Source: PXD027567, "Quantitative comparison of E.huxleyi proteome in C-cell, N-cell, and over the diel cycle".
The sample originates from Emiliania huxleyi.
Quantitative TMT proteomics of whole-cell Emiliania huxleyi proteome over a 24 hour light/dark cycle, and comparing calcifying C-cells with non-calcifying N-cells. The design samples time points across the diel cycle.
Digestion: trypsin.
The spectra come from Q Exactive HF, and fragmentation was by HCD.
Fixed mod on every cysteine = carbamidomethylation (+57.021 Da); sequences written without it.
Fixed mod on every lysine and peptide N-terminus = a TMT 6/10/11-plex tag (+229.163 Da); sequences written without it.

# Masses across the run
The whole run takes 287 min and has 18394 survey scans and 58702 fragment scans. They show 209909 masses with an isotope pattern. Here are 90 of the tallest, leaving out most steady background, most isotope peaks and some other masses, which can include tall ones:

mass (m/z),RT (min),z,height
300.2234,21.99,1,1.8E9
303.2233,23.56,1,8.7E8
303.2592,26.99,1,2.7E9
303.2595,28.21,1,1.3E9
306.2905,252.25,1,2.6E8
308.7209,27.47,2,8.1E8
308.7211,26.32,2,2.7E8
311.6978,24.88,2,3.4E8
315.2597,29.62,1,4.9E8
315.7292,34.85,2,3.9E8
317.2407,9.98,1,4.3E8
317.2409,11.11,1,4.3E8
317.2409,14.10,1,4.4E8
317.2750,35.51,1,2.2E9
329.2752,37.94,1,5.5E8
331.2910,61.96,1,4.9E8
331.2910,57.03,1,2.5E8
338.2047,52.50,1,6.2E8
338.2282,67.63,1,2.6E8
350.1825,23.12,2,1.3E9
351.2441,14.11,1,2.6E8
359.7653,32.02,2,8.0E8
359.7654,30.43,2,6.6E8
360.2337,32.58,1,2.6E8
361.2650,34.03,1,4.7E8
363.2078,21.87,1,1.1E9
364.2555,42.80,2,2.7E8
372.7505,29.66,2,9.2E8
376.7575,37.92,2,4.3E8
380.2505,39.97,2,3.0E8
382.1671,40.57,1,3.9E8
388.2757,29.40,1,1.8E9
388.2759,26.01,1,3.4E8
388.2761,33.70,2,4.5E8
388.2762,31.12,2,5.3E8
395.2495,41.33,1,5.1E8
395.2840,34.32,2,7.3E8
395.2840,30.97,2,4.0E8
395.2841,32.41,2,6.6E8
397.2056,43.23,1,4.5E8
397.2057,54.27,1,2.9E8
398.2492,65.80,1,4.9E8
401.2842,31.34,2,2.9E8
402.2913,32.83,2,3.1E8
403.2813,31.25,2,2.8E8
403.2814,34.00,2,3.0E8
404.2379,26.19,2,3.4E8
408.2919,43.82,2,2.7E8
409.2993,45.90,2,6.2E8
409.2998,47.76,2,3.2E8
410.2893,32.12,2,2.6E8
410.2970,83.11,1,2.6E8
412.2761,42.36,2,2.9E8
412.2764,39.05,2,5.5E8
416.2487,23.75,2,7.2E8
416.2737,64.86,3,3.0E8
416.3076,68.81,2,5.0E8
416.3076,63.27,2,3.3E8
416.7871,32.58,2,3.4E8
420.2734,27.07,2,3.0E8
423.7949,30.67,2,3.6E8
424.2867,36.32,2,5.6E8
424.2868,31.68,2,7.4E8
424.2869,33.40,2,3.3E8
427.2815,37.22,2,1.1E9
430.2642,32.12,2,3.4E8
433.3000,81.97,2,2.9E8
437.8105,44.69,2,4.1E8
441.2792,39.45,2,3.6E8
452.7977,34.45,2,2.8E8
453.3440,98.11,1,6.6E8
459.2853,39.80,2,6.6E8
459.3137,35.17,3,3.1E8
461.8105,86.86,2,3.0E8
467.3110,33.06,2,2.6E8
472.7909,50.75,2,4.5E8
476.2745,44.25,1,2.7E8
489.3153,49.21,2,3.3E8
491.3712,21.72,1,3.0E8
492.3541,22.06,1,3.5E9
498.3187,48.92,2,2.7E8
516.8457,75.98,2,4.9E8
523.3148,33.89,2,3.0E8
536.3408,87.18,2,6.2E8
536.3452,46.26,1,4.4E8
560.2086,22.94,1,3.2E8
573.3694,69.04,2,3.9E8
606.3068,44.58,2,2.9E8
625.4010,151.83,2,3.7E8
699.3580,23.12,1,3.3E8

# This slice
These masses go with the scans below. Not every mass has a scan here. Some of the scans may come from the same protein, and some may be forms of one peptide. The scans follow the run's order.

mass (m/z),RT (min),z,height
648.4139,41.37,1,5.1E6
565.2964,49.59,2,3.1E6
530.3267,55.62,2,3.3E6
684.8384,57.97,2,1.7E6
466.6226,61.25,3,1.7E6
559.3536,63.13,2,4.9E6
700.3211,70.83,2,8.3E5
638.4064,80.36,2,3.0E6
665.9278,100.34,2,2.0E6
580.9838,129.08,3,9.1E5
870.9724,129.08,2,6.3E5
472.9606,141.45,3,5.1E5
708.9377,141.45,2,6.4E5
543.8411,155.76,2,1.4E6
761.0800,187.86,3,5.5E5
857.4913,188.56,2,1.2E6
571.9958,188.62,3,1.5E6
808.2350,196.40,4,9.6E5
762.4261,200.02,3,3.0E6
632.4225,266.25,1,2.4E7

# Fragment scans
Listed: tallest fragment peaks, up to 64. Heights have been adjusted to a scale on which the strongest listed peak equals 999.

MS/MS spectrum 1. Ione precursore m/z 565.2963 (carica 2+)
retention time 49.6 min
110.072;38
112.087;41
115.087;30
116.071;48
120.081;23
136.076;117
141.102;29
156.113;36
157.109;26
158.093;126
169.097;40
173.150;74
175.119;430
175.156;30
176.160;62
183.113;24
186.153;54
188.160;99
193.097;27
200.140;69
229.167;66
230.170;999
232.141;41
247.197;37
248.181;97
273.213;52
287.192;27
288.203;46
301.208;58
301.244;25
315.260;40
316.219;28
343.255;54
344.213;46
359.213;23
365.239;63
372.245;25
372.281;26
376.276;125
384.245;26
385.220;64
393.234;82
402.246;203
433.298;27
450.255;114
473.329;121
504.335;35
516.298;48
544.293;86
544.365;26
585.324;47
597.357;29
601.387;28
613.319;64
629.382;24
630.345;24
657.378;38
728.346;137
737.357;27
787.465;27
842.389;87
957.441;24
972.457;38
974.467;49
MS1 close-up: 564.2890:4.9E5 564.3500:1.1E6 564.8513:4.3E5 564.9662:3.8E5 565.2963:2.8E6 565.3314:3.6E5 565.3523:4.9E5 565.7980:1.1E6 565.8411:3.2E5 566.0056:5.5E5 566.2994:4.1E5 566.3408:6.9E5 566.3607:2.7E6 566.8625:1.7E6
Peak identities: y1 at 175.119, y2 at 288.203, y3 at 402.246, y6 at 737.357, b1 at 393.234, b2 at 450.255, b3 at 613.319, b4 at 728.346, b5 at 842.389, y1-H2O at 157.109, y1-NH3 at 158.093, y3-NH3 at 385.220, a1 at 365.239, a3 at 585.324, Imm-R-NH3 at 112.087, Imm-Y at 136.076, cleaved tag at 230.170
Possible peptides:
1. YGYDNIR: 99%

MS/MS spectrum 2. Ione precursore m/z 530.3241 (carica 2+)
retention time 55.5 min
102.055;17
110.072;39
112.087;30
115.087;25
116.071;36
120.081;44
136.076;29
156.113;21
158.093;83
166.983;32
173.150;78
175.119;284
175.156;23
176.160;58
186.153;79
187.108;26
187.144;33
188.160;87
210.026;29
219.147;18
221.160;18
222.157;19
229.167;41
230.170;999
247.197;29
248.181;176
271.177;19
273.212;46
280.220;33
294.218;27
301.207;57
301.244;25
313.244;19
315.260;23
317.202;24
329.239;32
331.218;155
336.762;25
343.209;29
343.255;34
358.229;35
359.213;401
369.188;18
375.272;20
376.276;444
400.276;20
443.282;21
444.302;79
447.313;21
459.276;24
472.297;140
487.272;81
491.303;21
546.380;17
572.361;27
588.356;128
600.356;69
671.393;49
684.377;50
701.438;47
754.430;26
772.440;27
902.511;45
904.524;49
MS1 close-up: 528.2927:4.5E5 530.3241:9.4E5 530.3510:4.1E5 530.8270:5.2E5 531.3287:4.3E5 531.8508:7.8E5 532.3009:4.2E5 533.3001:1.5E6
Peak identities: no assignments
Possible peptides: none found

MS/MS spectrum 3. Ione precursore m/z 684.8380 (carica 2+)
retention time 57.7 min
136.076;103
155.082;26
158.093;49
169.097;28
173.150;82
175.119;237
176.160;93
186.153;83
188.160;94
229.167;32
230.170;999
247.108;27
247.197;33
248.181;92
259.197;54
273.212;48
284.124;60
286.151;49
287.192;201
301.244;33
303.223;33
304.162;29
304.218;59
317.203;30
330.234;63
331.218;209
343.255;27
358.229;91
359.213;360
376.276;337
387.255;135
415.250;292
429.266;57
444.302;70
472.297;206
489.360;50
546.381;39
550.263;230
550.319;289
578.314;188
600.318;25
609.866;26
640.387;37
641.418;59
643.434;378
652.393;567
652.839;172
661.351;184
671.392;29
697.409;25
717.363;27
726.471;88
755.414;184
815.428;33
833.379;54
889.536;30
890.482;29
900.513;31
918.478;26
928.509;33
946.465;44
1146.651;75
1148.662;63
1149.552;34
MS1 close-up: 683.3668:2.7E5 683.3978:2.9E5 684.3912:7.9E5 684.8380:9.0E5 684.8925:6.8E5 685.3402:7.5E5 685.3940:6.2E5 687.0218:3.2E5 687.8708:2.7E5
Peak identities: y1 at 175.119, y2 at 304.162, b1 at 359.213, b2 at 472.297, b4 at 640.387, b5 at 755.414, b6 at 918.478, y1-NH3 at 158.093, y2-H2O at 286.151, y4-CH4SO at 550.263, y7-CH4SO at 833.379, y8-CH4SO at 946.465, a1 at 331.218, a2 at 444.302, a6 at 890.482, parent-CH4SO(2+) at 652.839, internal-PAD at 284.124, Imm-Y at 136.076, cleaved tag at 230.170
Possible peptides:
1. ELPADYM[Oxidation]ER: 95%

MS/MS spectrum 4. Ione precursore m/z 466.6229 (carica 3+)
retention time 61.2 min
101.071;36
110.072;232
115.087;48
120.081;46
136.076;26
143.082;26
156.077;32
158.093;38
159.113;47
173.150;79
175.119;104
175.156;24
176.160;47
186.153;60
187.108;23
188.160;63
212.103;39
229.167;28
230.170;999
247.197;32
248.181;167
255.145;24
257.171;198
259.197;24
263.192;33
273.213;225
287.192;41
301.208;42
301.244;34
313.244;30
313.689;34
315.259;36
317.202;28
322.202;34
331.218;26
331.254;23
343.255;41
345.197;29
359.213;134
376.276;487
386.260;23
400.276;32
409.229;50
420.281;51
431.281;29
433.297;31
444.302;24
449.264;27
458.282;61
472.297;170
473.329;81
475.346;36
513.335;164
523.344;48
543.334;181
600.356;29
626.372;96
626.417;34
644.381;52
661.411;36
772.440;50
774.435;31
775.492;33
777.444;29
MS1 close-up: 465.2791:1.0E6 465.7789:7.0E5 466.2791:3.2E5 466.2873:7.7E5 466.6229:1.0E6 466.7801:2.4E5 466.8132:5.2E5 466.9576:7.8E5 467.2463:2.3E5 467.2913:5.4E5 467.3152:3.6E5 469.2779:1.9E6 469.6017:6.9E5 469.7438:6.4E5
Peak identities: y1 at 376.276, y2 at 513.335, y2(2+) at 257.171, y3 at 626.417, b1 at 359.213, b2 at 472.297, b3 at 543.334, b4 at 644.381, b5 at 772.440, b4-H2O at 626.372, a1 at 331.218, a2 at 444.302, Imm-Q at 101.071, Imm-H at 110.072, cleaved tag at 230.170
Possible peptides:
1. ELATQIHK: 95%

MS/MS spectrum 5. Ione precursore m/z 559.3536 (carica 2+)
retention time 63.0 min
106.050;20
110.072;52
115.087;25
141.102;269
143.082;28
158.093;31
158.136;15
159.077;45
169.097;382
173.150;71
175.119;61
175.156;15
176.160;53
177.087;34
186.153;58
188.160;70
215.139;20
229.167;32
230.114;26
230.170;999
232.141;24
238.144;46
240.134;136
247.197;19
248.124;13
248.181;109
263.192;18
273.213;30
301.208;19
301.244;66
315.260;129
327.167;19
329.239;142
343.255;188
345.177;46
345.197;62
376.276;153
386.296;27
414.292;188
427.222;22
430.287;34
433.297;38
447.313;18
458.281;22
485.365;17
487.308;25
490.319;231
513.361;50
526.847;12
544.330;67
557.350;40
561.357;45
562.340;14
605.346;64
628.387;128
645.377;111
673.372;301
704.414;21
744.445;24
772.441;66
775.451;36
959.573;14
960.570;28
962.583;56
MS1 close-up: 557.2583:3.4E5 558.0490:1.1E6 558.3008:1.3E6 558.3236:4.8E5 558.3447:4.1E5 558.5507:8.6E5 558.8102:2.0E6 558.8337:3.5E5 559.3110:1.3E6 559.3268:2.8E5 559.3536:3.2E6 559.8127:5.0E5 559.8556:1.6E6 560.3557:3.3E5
Peak identities: y1 at 376.276, y2 at 433.297, y3 at 490.319, y4 at 605.346, y5 at 704.414, y6 at 775.451, b1 at 343.255, b2 at 414.292, b3 at 513.361, b4 at 628.387, a1 at 315.260, a2 at 386.296, a3 at 485.365, cleaved tag at 230.170
Possible peptides:
1. LAVDGGK: 99%

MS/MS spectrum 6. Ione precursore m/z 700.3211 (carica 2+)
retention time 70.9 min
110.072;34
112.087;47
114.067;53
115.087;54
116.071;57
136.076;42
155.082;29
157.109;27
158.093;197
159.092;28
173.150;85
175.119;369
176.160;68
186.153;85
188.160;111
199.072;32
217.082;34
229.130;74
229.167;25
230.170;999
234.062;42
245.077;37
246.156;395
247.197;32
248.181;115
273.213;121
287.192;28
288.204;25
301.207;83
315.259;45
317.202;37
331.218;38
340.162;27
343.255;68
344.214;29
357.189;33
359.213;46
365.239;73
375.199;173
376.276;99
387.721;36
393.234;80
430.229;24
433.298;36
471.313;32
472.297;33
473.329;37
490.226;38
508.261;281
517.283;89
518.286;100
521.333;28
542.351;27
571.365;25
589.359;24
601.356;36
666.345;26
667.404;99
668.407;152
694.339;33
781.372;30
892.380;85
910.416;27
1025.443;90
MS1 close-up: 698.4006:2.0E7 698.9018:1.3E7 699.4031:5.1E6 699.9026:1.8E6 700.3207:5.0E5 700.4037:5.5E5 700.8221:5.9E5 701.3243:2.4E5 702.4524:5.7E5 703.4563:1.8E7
Peak identities: y1 at 175.119, y2 at 246.156, y3 at 375.199, y4 at 490.226, y7 at 892.380, b1 at 393.234, b2 at 508.261, b3 at 694.339, b4 at 781.372, b5 at 910.416, b6 at 1025.443, y1-H2O at 157.109, y1-NH3 at 158.093, y2-NH3 at 229.130, y3-H2O at 357.189, a1 at 365.239, a3 at 666.345, Imm-R-NH3 at 112.087, Imm-Y at 136.076, Imm-W at 159.092, cleaved tag at 230.170
Possible peptides:
1. YDWSEDEAR: 99%

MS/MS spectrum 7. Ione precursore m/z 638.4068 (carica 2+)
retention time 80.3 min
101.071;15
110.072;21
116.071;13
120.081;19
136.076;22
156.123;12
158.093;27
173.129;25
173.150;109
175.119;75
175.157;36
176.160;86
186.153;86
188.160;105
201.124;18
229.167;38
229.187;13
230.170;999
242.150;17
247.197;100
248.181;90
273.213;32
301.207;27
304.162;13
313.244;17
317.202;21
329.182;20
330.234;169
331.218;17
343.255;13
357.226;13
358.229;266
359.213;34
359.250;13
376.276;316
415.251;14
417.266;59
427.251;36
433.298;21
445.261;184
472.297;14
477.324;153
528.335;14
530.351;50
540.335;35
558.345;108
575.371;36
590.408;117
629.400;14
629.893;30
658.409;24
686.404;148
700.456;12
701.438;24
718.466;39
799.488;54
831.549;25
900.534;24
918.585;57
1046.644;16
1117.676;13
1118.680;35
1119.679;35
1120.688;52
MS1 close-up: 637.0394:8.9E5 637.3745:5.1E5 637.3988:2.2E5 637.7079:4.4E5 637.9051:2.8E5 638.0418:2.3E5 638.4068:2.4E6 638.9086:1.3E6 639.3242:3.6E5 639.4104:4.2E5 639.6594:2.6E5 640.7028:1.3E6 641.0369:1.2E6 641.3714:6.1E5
Peak identities: y1 at 376.276, y2 at 477.324, y3 at 590.408, y4 at 718.466, y5 at 831.549, y6 at 918.585, b1 at 358.229, b2 at 445.261, b3 at 558.345, b4 at 686.404, b5 at 799.488, b6 at 900.534, y1-NH3 at 359.250, y4-H2O at 700.456, y4-NH3 at 701.438, b2-H2O at 427.251, b3-H2O at 540.335, a1 at 330.234, a2 at 417.266, a3 at 530.351, a4 at 658.409, parent-H2O(2+) at 629.400, parent-NH3(2+) at 629.893, internal-SL-CO at 173.129, internal-SL at 201.124, internal-LQ at 242.150, internal-SLQ at 329.182, Imm-Q at 101.071, cleaved tag at 230.170
Possible peptides:
1. QSLQLTK: 99%

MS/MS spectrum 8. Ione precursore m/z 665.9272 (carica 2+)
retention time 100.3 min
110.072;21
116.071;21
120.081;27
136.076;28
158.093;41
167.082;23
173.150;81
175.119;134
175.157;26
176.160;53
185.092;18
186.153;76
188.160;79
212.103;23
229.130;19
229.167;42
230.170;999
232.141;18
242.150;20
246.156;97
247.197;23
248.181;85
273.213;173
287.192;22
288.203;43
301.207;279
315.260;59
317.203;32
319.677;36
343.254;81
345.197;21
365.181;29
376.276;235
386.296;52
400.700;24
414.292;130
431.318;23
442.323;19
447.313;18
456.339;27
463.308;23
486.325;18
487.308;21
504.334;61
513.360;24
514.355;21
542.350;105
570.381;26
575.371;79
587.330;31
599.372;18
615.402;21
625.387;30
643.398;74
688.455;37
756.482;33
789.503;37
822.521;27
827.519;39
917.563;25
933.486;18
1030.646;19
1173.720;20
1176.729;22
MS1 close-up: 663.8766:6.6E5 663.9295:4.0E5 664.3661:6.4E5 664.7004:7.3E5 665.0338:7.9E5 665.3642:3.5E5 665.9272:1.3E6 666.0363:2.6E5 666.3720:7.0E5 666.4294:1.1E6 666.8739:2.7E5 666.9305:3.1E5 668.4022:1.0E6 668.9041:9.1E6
Peak identities: y1 at 376.276, y2 at 504.334, y3 at 575.371, y4 at 688.455, y5 at 789.503, y6 at 917.563, y7 at 1030.646, b1 at 301.207, b2 at 414.292, b3 at 542.350, b4 at 643.398, b5 at 756.482, b6 at 827.519, y2-H2O at 486.325, y2-NH3 at 487.308, b4-H2O at 625.387, a1 at 273.213, a2 at 386.296, a3 at 514.355, a4 at 615.402, cleaved tag at 230.170
Possible peptides:
1. ALQTLAQK: 99%

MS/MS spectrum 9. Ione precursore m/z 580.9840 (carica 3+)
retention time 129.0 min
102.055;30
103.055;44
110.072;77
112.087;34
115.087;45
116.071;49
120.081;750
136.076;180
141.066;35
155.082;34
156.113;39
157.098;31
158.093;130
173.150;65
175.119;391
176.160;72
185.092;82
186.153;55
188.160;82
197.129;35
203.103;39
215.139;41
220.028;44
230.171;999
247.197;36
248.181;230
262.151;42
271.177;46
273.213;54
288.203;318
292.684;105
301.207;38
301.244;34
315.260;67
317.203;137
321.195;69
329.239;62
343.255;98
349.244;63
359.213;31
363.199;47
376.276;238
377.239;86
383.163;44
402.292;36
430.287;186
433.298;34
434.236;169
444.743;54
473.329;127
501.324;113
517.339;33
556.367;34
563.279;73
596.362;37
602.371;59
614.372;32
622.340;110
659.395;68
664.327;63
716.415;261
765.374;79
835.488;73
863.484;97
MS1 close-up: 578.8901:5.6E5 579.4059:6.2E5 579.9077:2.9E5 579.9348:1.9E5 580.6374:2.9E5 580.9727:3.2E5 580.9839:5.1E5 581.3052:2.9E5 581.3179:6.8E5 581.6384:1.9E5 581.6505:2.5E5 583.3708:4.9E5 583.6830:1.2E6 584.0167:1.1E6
Peak identities: y1 at 175.119, y2 at 262.151, y3 at 363.199, y4 at 434.236, y5 at 563.279, y6 at 664.327, y7 at 765.374, b1 at 317.203, b2 at 430.287, b3 at 501.324, b4 at 602.371, b5 at 659.395, b6 at 716.415, b7 at 863.484, y1-NH3 at 158.093, a2 at 402.292, a3 at 473.329, a7 at 835.488, internal-TT-H2O at 185.092, internal-IT-H2O at 197.129, internal-TT at 203.103, internal-IT at 215.139, Imm-E at 102.055, Imm-R-NH3 at 112.087, Imm-F at 120.081, cleaved tag at 230.171
Possible peptides:
1. SLATGGFITTEATSR: 99%

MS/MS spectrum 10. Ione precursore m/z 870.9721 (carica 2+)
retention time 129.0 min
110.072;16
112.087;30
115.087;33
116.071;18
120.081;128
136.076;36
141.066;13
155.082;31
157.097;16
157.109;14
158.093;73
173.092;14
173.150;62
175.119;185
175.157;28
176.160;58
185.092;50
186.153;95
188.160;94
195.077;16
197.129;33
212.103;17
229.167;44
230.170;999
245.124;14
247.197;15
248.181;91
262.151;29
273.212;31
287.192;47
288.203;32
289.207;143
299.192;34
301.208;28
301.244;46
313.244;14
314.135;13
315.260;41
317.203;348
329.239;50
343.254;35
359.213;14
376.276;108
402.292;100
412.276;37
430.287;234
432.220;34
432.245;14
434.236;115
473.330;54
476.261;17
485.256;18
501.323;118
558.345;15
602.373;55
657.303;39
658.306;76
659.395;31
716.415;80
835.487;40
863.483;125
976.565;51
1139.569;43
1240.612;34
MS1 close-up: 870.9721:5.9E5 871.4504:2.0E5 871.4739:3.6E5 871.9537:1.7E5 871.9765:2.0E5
The same neutral mass as scan 9, in a different charge state and at about the same time. Shared peaks include that scan's b3, b4, b5, b6, b7, y1, y2 and y4.
Peak identities: y1 at 175.119, y2 at 262.151, y4 at 434.236, y11 at 1139.569, y12 at 1240.612, b1 at 317.203, b2 at 430.287, b3 at 501.323, b4 at 602.373, b5 at 659.395, b6 at 716.415, b7 at 863.483, b8 at 976.565, y1-H2O at 157.109, y1-NH3 at 158.093, y2-NH3 at 245.124, b2-H2O at 412.276, a1 at 289.207, a2 at 402.292, a3 at 473.330, a7 at 835.487, internal-AT-H2O at 155.082, internal-AT at 173.092, Imm-R-NH3 at 112.087, Imm-F at 120.081, cleaved tag at 230.170
Possible peptides:
1. SLATGGFITTEATSR: 99%

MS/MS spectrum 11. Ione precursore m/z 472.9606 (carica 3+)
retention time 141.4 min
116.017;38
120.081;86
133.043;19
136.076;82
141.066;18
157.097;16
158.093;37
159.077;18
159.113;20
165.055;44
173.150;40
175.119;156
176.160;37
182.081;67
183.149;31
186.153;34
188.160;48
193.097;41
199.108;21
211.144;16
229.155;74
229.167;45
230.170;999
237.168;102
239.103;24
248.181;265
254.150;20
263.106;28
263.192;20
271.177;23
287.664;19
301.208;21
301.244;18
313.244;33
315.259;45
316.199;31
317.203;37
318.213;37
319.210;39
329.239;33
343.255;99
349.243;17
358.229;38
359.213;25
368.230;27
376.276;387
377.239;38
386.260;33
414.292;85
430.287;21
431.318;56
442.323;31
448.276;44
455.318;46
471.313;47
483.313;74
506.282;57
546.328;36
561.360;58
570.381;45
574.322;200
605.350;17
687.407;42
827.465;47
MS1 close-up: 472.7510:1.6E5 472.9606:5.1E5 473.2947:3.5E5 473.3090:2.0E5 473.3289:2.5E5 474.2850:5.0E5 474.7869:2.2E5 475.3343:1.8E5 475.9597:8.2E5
Peak identities: y1 at 376.276, y2(2+) at 237.168, b1 at 343.255, b2 at 414.292, b3 at 574.322, b4 at 687.407, y2-H2O at 455.318, b6-H2O at 827.465, a1 at 315.259, a3 at 546.328, Imm-C(cam) at 133.043, cleaved tag at 230.170
Possible peptides:
1. IACLASVPK: 99%

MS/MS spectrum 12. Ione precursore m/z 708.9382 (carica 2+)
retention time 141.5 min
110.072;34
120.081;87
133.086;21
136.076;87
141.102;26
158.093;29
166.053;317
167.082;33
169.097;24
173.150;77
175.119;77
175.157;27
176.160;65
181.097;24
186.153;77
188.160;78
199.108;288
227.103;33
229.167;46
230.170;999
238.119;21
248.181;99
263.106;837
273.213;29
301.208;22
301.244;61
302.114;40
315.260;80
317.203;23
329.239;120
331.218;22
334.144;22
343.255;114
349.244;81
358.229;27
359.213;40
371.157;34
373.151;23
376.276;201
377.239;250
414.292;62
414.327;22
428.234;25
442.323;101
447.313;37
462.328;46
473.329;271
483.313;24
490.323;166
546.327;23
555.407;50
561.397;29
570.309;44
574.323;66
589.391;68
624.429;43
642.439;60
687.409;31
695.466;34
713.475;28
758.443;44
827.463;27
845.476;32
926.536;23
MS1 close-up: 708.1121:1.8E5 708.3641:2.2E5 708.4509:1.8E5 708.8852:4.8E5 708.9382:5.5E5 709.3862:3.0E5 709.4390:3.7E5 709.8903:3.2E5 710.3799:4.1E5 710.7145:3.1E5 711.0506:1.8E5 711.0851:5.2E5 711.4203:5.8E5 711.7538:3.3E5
The same neutral mass as scan 11, at another charge and at about the same time. Shared peaks include that scan's b1, b2, b3, b4 and y1.
Peak identities: y1 at 376.276, y2 at 473.329, b1 at 343.255, b2 at 414.292, b3 at 574.323, b4 at 687.409, b5 at 758.443, b6 at 845.476, b6-H2O at 827.463, b7-H2O at 926.536, a1 at 315.260, a3 at 546.327, cleaved tag at 230.170
Possible peptides:
1. IACLASVPK: 99%

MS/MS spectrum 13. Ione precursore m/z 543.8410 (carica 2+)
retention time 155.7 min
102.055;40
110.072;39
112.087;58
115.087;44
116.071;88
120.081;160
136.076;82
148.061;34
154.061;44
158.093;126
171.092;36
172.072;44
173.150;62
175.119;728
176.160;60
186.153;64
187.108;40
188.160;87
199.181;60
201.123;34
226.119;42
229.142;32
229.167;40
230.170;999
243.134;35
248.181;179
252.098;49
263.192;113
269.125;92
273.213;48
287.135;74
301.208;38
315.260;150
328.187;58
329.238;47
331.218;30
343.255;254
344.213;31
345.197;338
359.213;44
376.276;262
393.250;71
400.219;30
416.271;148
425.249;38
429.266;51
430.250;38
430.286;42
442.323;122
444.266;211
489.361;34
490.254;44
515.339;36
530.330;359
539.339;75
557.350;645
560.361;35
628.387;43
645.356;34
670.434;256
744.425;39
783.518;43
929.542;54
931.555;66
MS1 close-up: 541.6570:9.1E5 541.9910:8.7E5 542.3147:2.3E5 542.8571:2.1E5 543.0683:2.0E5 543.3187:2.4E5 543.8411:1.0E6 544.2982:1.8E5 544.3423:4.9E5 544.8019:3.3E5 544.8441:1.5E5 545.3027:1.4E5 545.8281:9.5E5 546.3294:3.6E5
Peak identities: y1 at 175.119, y4 at 530.330, y5 at 645.356, y6 at 744.425, b1 at 343.255, b2 at 442.323, b3 at 557.350, b4 at 670.434, b5 at 783.518, y1-NH3 at 158.093, y2-NH3 at 287.135, y3-NH3 at 400.219, b3-H2O at 539.339, a1 at 315.260, internal-VDL at 328.187, Imm-E at 102.055, Imm-R-NH3 at 112.087, cleaved tag at 230.170
Possible peptides:
1. LVDLIER: 98%

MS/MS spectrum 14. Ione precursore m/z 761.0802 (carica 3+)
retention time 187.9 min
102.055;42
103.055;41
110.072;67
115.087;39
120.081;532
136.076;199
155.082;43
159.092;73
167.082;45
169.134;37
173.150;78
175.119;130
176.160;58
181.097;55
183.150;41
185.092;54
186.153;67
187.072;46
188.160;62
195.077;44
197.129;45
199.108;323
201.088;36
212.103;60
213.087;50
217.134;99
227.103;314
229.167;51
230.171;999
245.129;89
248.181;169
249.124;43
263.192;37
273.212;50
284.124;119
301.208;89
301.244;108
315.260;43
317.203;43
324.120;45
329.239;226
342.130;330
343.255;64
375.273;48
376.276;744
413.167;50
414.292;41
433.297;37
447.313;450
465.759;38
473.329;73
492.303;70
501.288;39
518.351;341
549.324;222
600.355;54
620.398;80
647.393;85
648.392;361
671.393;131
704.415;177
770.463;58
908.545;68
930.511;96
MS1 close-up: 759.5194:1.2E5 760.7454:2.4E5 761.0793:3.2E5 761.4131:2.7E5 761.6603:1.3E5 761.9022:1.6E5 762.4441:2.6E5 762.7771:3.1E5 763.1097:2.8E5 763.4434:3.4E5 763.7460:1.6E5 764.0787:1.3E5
Peak identities: y1 at 376.276, y2 at 447.313, y3 at 518.351, y4 at 647.393, y5 at 704.415, y7 at 930.511, y7(2+) at 465.759, b1 at 329.239, b2 at 492.303, b3 at 549.324, b4 at 648.392, b6 at 908.545, a1 at 301.244, a4 at 620.398, internal-TP-H2O at 181.097, internal-DP-CO at 185.092, internal-EG at 187.072, internal-TP at 199.108, internal-EA at 201.088, internal-DP at 213.087, internal-PE at 227.103, internal-FT at 249.124, internal-PEG at 284.124, internal-PED-H2O at 324.120, internal-PED at 342.130, internal-PEGE at 413.167, Imm-E at 102.055, Imm-F at 120.081, Imm-Y at 136.076, cleaved tag at 230.171
Possible peptides:
1. VYGVLFTPEDPEGEAAK with an M+1 precursor: 99%

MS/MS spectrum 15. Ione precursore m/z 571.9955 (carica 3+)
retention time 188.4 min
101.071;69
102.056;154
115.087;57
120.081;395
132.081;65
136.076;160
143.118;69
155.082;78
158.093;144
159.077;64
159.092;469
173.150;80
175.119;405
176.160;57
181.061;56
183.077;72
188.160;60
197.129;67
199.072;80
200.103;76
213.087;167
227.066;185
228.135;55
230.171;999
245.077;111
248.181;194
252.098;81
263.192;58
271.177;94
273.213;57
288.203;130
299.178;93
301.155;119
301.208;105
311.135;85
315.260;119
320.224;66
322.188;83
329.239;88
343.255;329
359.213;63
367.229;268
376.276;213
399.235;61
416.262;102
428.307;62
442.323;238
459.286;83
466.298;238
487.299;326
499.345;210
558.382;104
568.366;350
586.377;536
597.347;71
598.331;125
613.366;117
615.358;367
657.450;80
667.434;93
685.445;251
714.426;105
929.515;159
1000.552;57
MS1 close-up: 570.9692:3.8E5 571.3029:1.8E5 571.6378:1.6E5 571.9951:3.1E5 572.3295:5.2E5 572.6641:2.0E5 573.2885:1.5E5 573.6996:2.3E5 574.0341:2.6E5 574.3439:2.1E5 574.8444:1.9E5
Peak identities: y1 at 175.119, y2 at 288.203, y3 at 416.262, y4 at 487.299, y5 at 615.358, y6 at 714.426, b1 at 343.255, b2 at 442.323, b3 at 499.345, b4 at 586.377, b5 at 685.445, b7 at 929.515, b8 at 1000.552, y1-NH3 at 158.093, y2-NH3 at 271.177, y3-NH3 at 399.235, y5-NH3 at 598.331, b4-H2O at 568.366, b5-H2O at 667.434, a1 at 315.260, a4 at 558.382, a5 at 657.450, internal-QA at 200.103, internal-ED-H2O at 227.066, internal-VQ at 228.135, internal-ED at 245.077, Imm-Q at 101.071, Imm-E at 102.056, cleaved tag at 230.171
Possible peptides:
1. LVGSVEDAVQAQLR: 99%

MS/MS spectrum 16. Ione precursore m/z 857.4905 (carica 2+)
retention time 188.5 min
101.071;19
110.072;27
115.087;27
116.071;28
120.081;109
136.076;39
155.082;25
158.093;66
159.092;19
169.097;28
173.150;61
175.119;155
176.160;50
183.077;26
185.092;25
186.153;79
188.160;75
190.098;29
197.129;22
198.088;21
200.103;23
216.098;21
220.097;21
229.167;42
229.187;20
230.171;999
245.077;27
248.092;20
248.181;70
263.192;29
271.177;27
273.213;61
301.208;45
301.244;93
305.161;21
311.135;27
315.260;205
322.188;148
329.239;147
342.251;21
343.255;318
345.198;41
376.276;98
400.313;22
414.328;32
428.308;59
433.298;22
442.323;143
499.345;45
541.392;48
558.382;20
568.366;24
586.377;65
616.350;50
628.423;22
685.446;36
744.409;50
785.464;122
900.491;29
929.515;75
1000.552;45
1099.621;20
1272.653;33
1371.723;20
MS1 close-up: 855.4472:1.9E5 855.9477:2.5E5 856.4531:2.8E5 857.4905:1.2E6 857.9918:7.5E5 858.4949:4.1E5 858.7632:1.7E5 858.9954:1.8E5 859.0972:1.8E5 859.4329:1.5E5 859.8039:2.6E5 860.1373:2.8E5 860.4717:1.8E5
The same neutral mass as scan 15, at another charge and at about the same time. The peaks in common include that scan's b1, b2, b3, b4, b5, b7, b8 and y1.
Peak identities: y1 at 175.119, y7 at 785.464, y8 at 900.491, y12 at 1272.653, y13 at 1371.723, b1 at 343.255, b2 at 442.323, b3 at 499.345, b4 at 586.377, b5 at 685.446, b7 at 929.515, b8 at 1000.552, b9 at 1099.621, y1-NH3 at 158.093, y2-NH3 at 271.177, b4-H2O at 568.366, a1 at 315.260, a2 at 414.328, a4 at 558.382, Imm-Q at 101.071, cleaved tag at 230.171
Possible peptides:
1. LVGSVEDAVQAQLR: 99%

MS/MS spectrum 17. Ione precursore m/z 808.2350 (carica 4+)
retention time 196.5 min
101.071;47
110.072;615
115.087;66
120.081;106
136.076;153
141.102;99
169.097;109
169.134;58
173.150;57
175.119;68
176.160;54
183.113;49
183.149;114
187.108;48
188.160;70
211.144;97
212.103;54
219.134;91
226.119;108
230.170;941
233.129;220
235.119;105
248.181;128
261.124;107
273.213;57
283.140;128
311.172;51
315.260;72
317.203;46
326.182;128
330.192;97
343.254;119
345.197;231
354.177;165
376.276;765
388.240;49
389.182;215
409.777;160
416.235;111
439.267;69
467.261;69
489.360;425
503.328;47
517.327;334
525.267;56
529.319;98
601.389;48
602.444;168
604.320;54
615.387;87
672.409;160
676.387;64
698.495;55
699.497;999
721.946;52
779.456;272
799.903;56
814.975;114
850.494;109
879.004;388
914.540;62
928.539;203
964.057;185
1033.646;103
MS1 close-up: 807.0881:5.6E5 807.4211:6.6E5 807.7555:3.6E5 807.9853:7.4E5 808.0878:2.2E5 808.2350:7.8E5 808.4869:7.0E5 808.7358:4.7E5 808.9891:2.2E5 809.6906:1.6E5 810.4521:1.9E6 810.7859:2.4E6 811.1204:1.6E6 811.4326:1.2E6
Peak identities: y1 at 376.276, y2 at 489.360, y3 at 602.444, y4 at 699.497, b1 at 345.197, b2 at 416.235, b3 at 529.319, b4 at 676.387, b5 at 1033.646, b5(2+) at 517.327, b7(2+) at 615.387, b8(2+) at 672.409, b9(2+) at 721.946, b10(2+) at 779.456, b11(2+) at 814.975, b12(2+) at 850.494, b13(2+) at 879.004, b14(2+) at 928.539, b15(2+) at 964.057, a1 at 317.203, a2 at 388.240, internal-AP-CO at 141.102, internal-AP at 169.097, internal-PL-CO at 183.149, internal-PL at 211.144, internal-PAG at 226.119, internal-HP at 235.119, internal-PAGG at 283.140, internal-PVN at 311.172, internal-PAGGA at 354.177, internal-PAGGAL at 467.261, internal-PVNVD at 525.267, Imm-H at 110.072, Imm-F at 120.081, cleaved tag at 230.170
Possible peptides:
1. DALFKPVNVDAAGVAPAGGALHPLLK with an M+1 precursor: 99%

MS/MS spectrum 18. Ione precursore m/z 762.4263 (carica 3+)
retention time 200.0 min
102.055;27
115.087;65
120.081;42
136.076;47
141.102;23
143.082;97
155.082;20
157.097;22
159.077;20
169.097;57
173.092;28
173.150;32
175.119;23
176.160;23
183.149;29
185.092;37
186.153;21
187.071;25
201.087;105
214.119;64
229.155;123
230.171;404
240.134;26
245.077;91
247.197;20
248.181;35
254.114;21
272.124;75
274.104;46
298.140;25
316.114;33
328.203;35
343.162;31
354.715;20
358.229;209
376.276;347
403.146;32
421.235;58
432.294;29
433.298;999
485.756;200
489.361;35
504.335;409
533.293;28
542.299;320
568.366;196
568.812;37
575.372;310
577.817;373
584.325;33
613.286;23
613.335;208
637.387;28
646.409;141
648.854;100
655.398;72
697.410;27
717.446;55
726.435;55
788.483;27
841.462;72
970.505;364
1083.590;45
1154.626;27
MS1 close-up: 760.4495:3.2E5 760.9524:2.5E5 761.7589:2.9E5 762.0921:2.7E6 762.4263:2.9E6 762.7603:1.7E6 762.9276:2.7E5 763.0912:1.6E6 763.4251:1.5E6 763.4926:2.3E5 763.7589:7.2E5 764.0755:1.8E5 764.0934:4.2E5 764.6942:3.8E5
Peak identities: y1 at 376.276, y2 at 433.298, y3 at 504.335, y4 at 575.372, y5 at 646.409, y6 at 717.446, y7 at 788.483, b1 at 358.229, b3 at 568.366, b4 at 655.398, b5 at 726.435, b6 at 841.462, b7 at 970.505, b8 at 1083.590, b9 at 1154.626, b4-H2O at 637.387, internal-AA-CO at 115.087, internal-AA at 143.082, internal-SA at 159.077, internal-AE-CO at 173.092, internal-AD at 187.071, internal-AE at 201.087, internal-AAA at 214.119, internal-DE at 245.077, internal-AAE-H2O at 254.114, internal-AAE at 272.124, internal-SAD at 274.104, internal-ADE at 316.114, internal-AAAE at 343.162, internal-SADE at 403.146, internal-PLSADE at 613.286, Imm-E at 102.055, cleaved tag at 230.171
Possible peptides:
1. QPLSADELAAAEAAAAAAGK with an M+1 precursor: 99%

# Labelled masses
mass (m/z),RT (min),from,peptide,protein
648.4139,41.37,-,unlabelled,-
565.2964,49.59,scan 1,YGYDNIR,phenylalanine--tRNA ligase (R1C468)
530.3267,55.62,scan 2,unlabelled,-
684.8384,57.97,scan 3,ELPADYM[Oxidation]ER,phenylalanine--tRNA ligase (R1C468)
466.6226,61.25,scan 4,ELATQIHK,RNA helicase (R1F187)
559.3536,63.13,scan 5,LAVDGGK,phenylalanine--tRNA ligase (R1C468)
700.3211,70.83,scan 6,YDWSEDEAR,phenylalanine--tRNA ligase (R1C468)
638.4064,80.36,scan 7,QSLQLTK,phenylalanine--tRNA ligase (R1C468)
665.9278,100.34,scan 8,ALQTLAQK,Alanine--tRNA ligase (R1DH37)
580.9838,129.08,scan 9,SLATGGFITTEATSR,phenylalanine--tRNA ligase (R1C468)
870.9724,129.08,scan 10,SLATGGFITTEATSR,phenylalanine--tRNA ligase (R1C468)
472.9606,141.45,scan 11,IACLASVPK,Alanine--tRNA ligase (R1DH37)
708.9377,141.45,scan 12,IACLASVPK,Alanine--tRNA ligase (R1DH37)
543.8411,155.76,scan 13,LVDLIER,RNA helicase (R1F187)
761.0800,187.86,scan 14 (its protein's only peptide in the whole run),VYGVLFTPEDPEGEAAK with an M+1 precursor,glutamine--tRNA ligase (R1B7N4) (rests on one peptide)
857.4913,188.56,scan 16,LVGSVEDAVQAQLR,phenylalanine--tRNA ligase (R1C468)
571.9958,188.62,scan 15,LVGSVEDAVQAQLR,phenylalanine--tRNA ligase (R1C468)
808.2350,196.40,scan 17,DALFKPVNVDAAGVAPAGGALHPLLK with an M+1 precursor,phenylalanine--tRNA ligase (R1C468)
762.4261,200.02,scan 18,QPLSADELAAAEAAAAAAGK with an M+1 precursor,phenylalanine--tRNA ligase (R1C468)
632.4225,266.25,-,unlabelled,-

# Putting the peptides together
- Scans 1, 3, 5, 6, 7, 9, 10, 15, 16, 17 and 18: 9 peptides of phenylalanine--tRNA ligase (EMIHUDRAFT_432334, R1C468). These scans cover residues 7-13, 38-59, 115-134, 147-160, 221-246, 304-312, 337-345 and 501-507 of its 528 residues.
- Scans 4 and 13: 2 peptides of RNA helicase (EMIHUDRAFT_221073, R1F187). These scans cover residues 285-292 and 335-341 of its 698 residues.
- Scans 8, 11 and 12: 2 peptides of Alanine--tRNA ligase (EMIHUDRAFT_462569, R1DH37). These scans cover residues 860-867 and 887-895 of its 953 residues.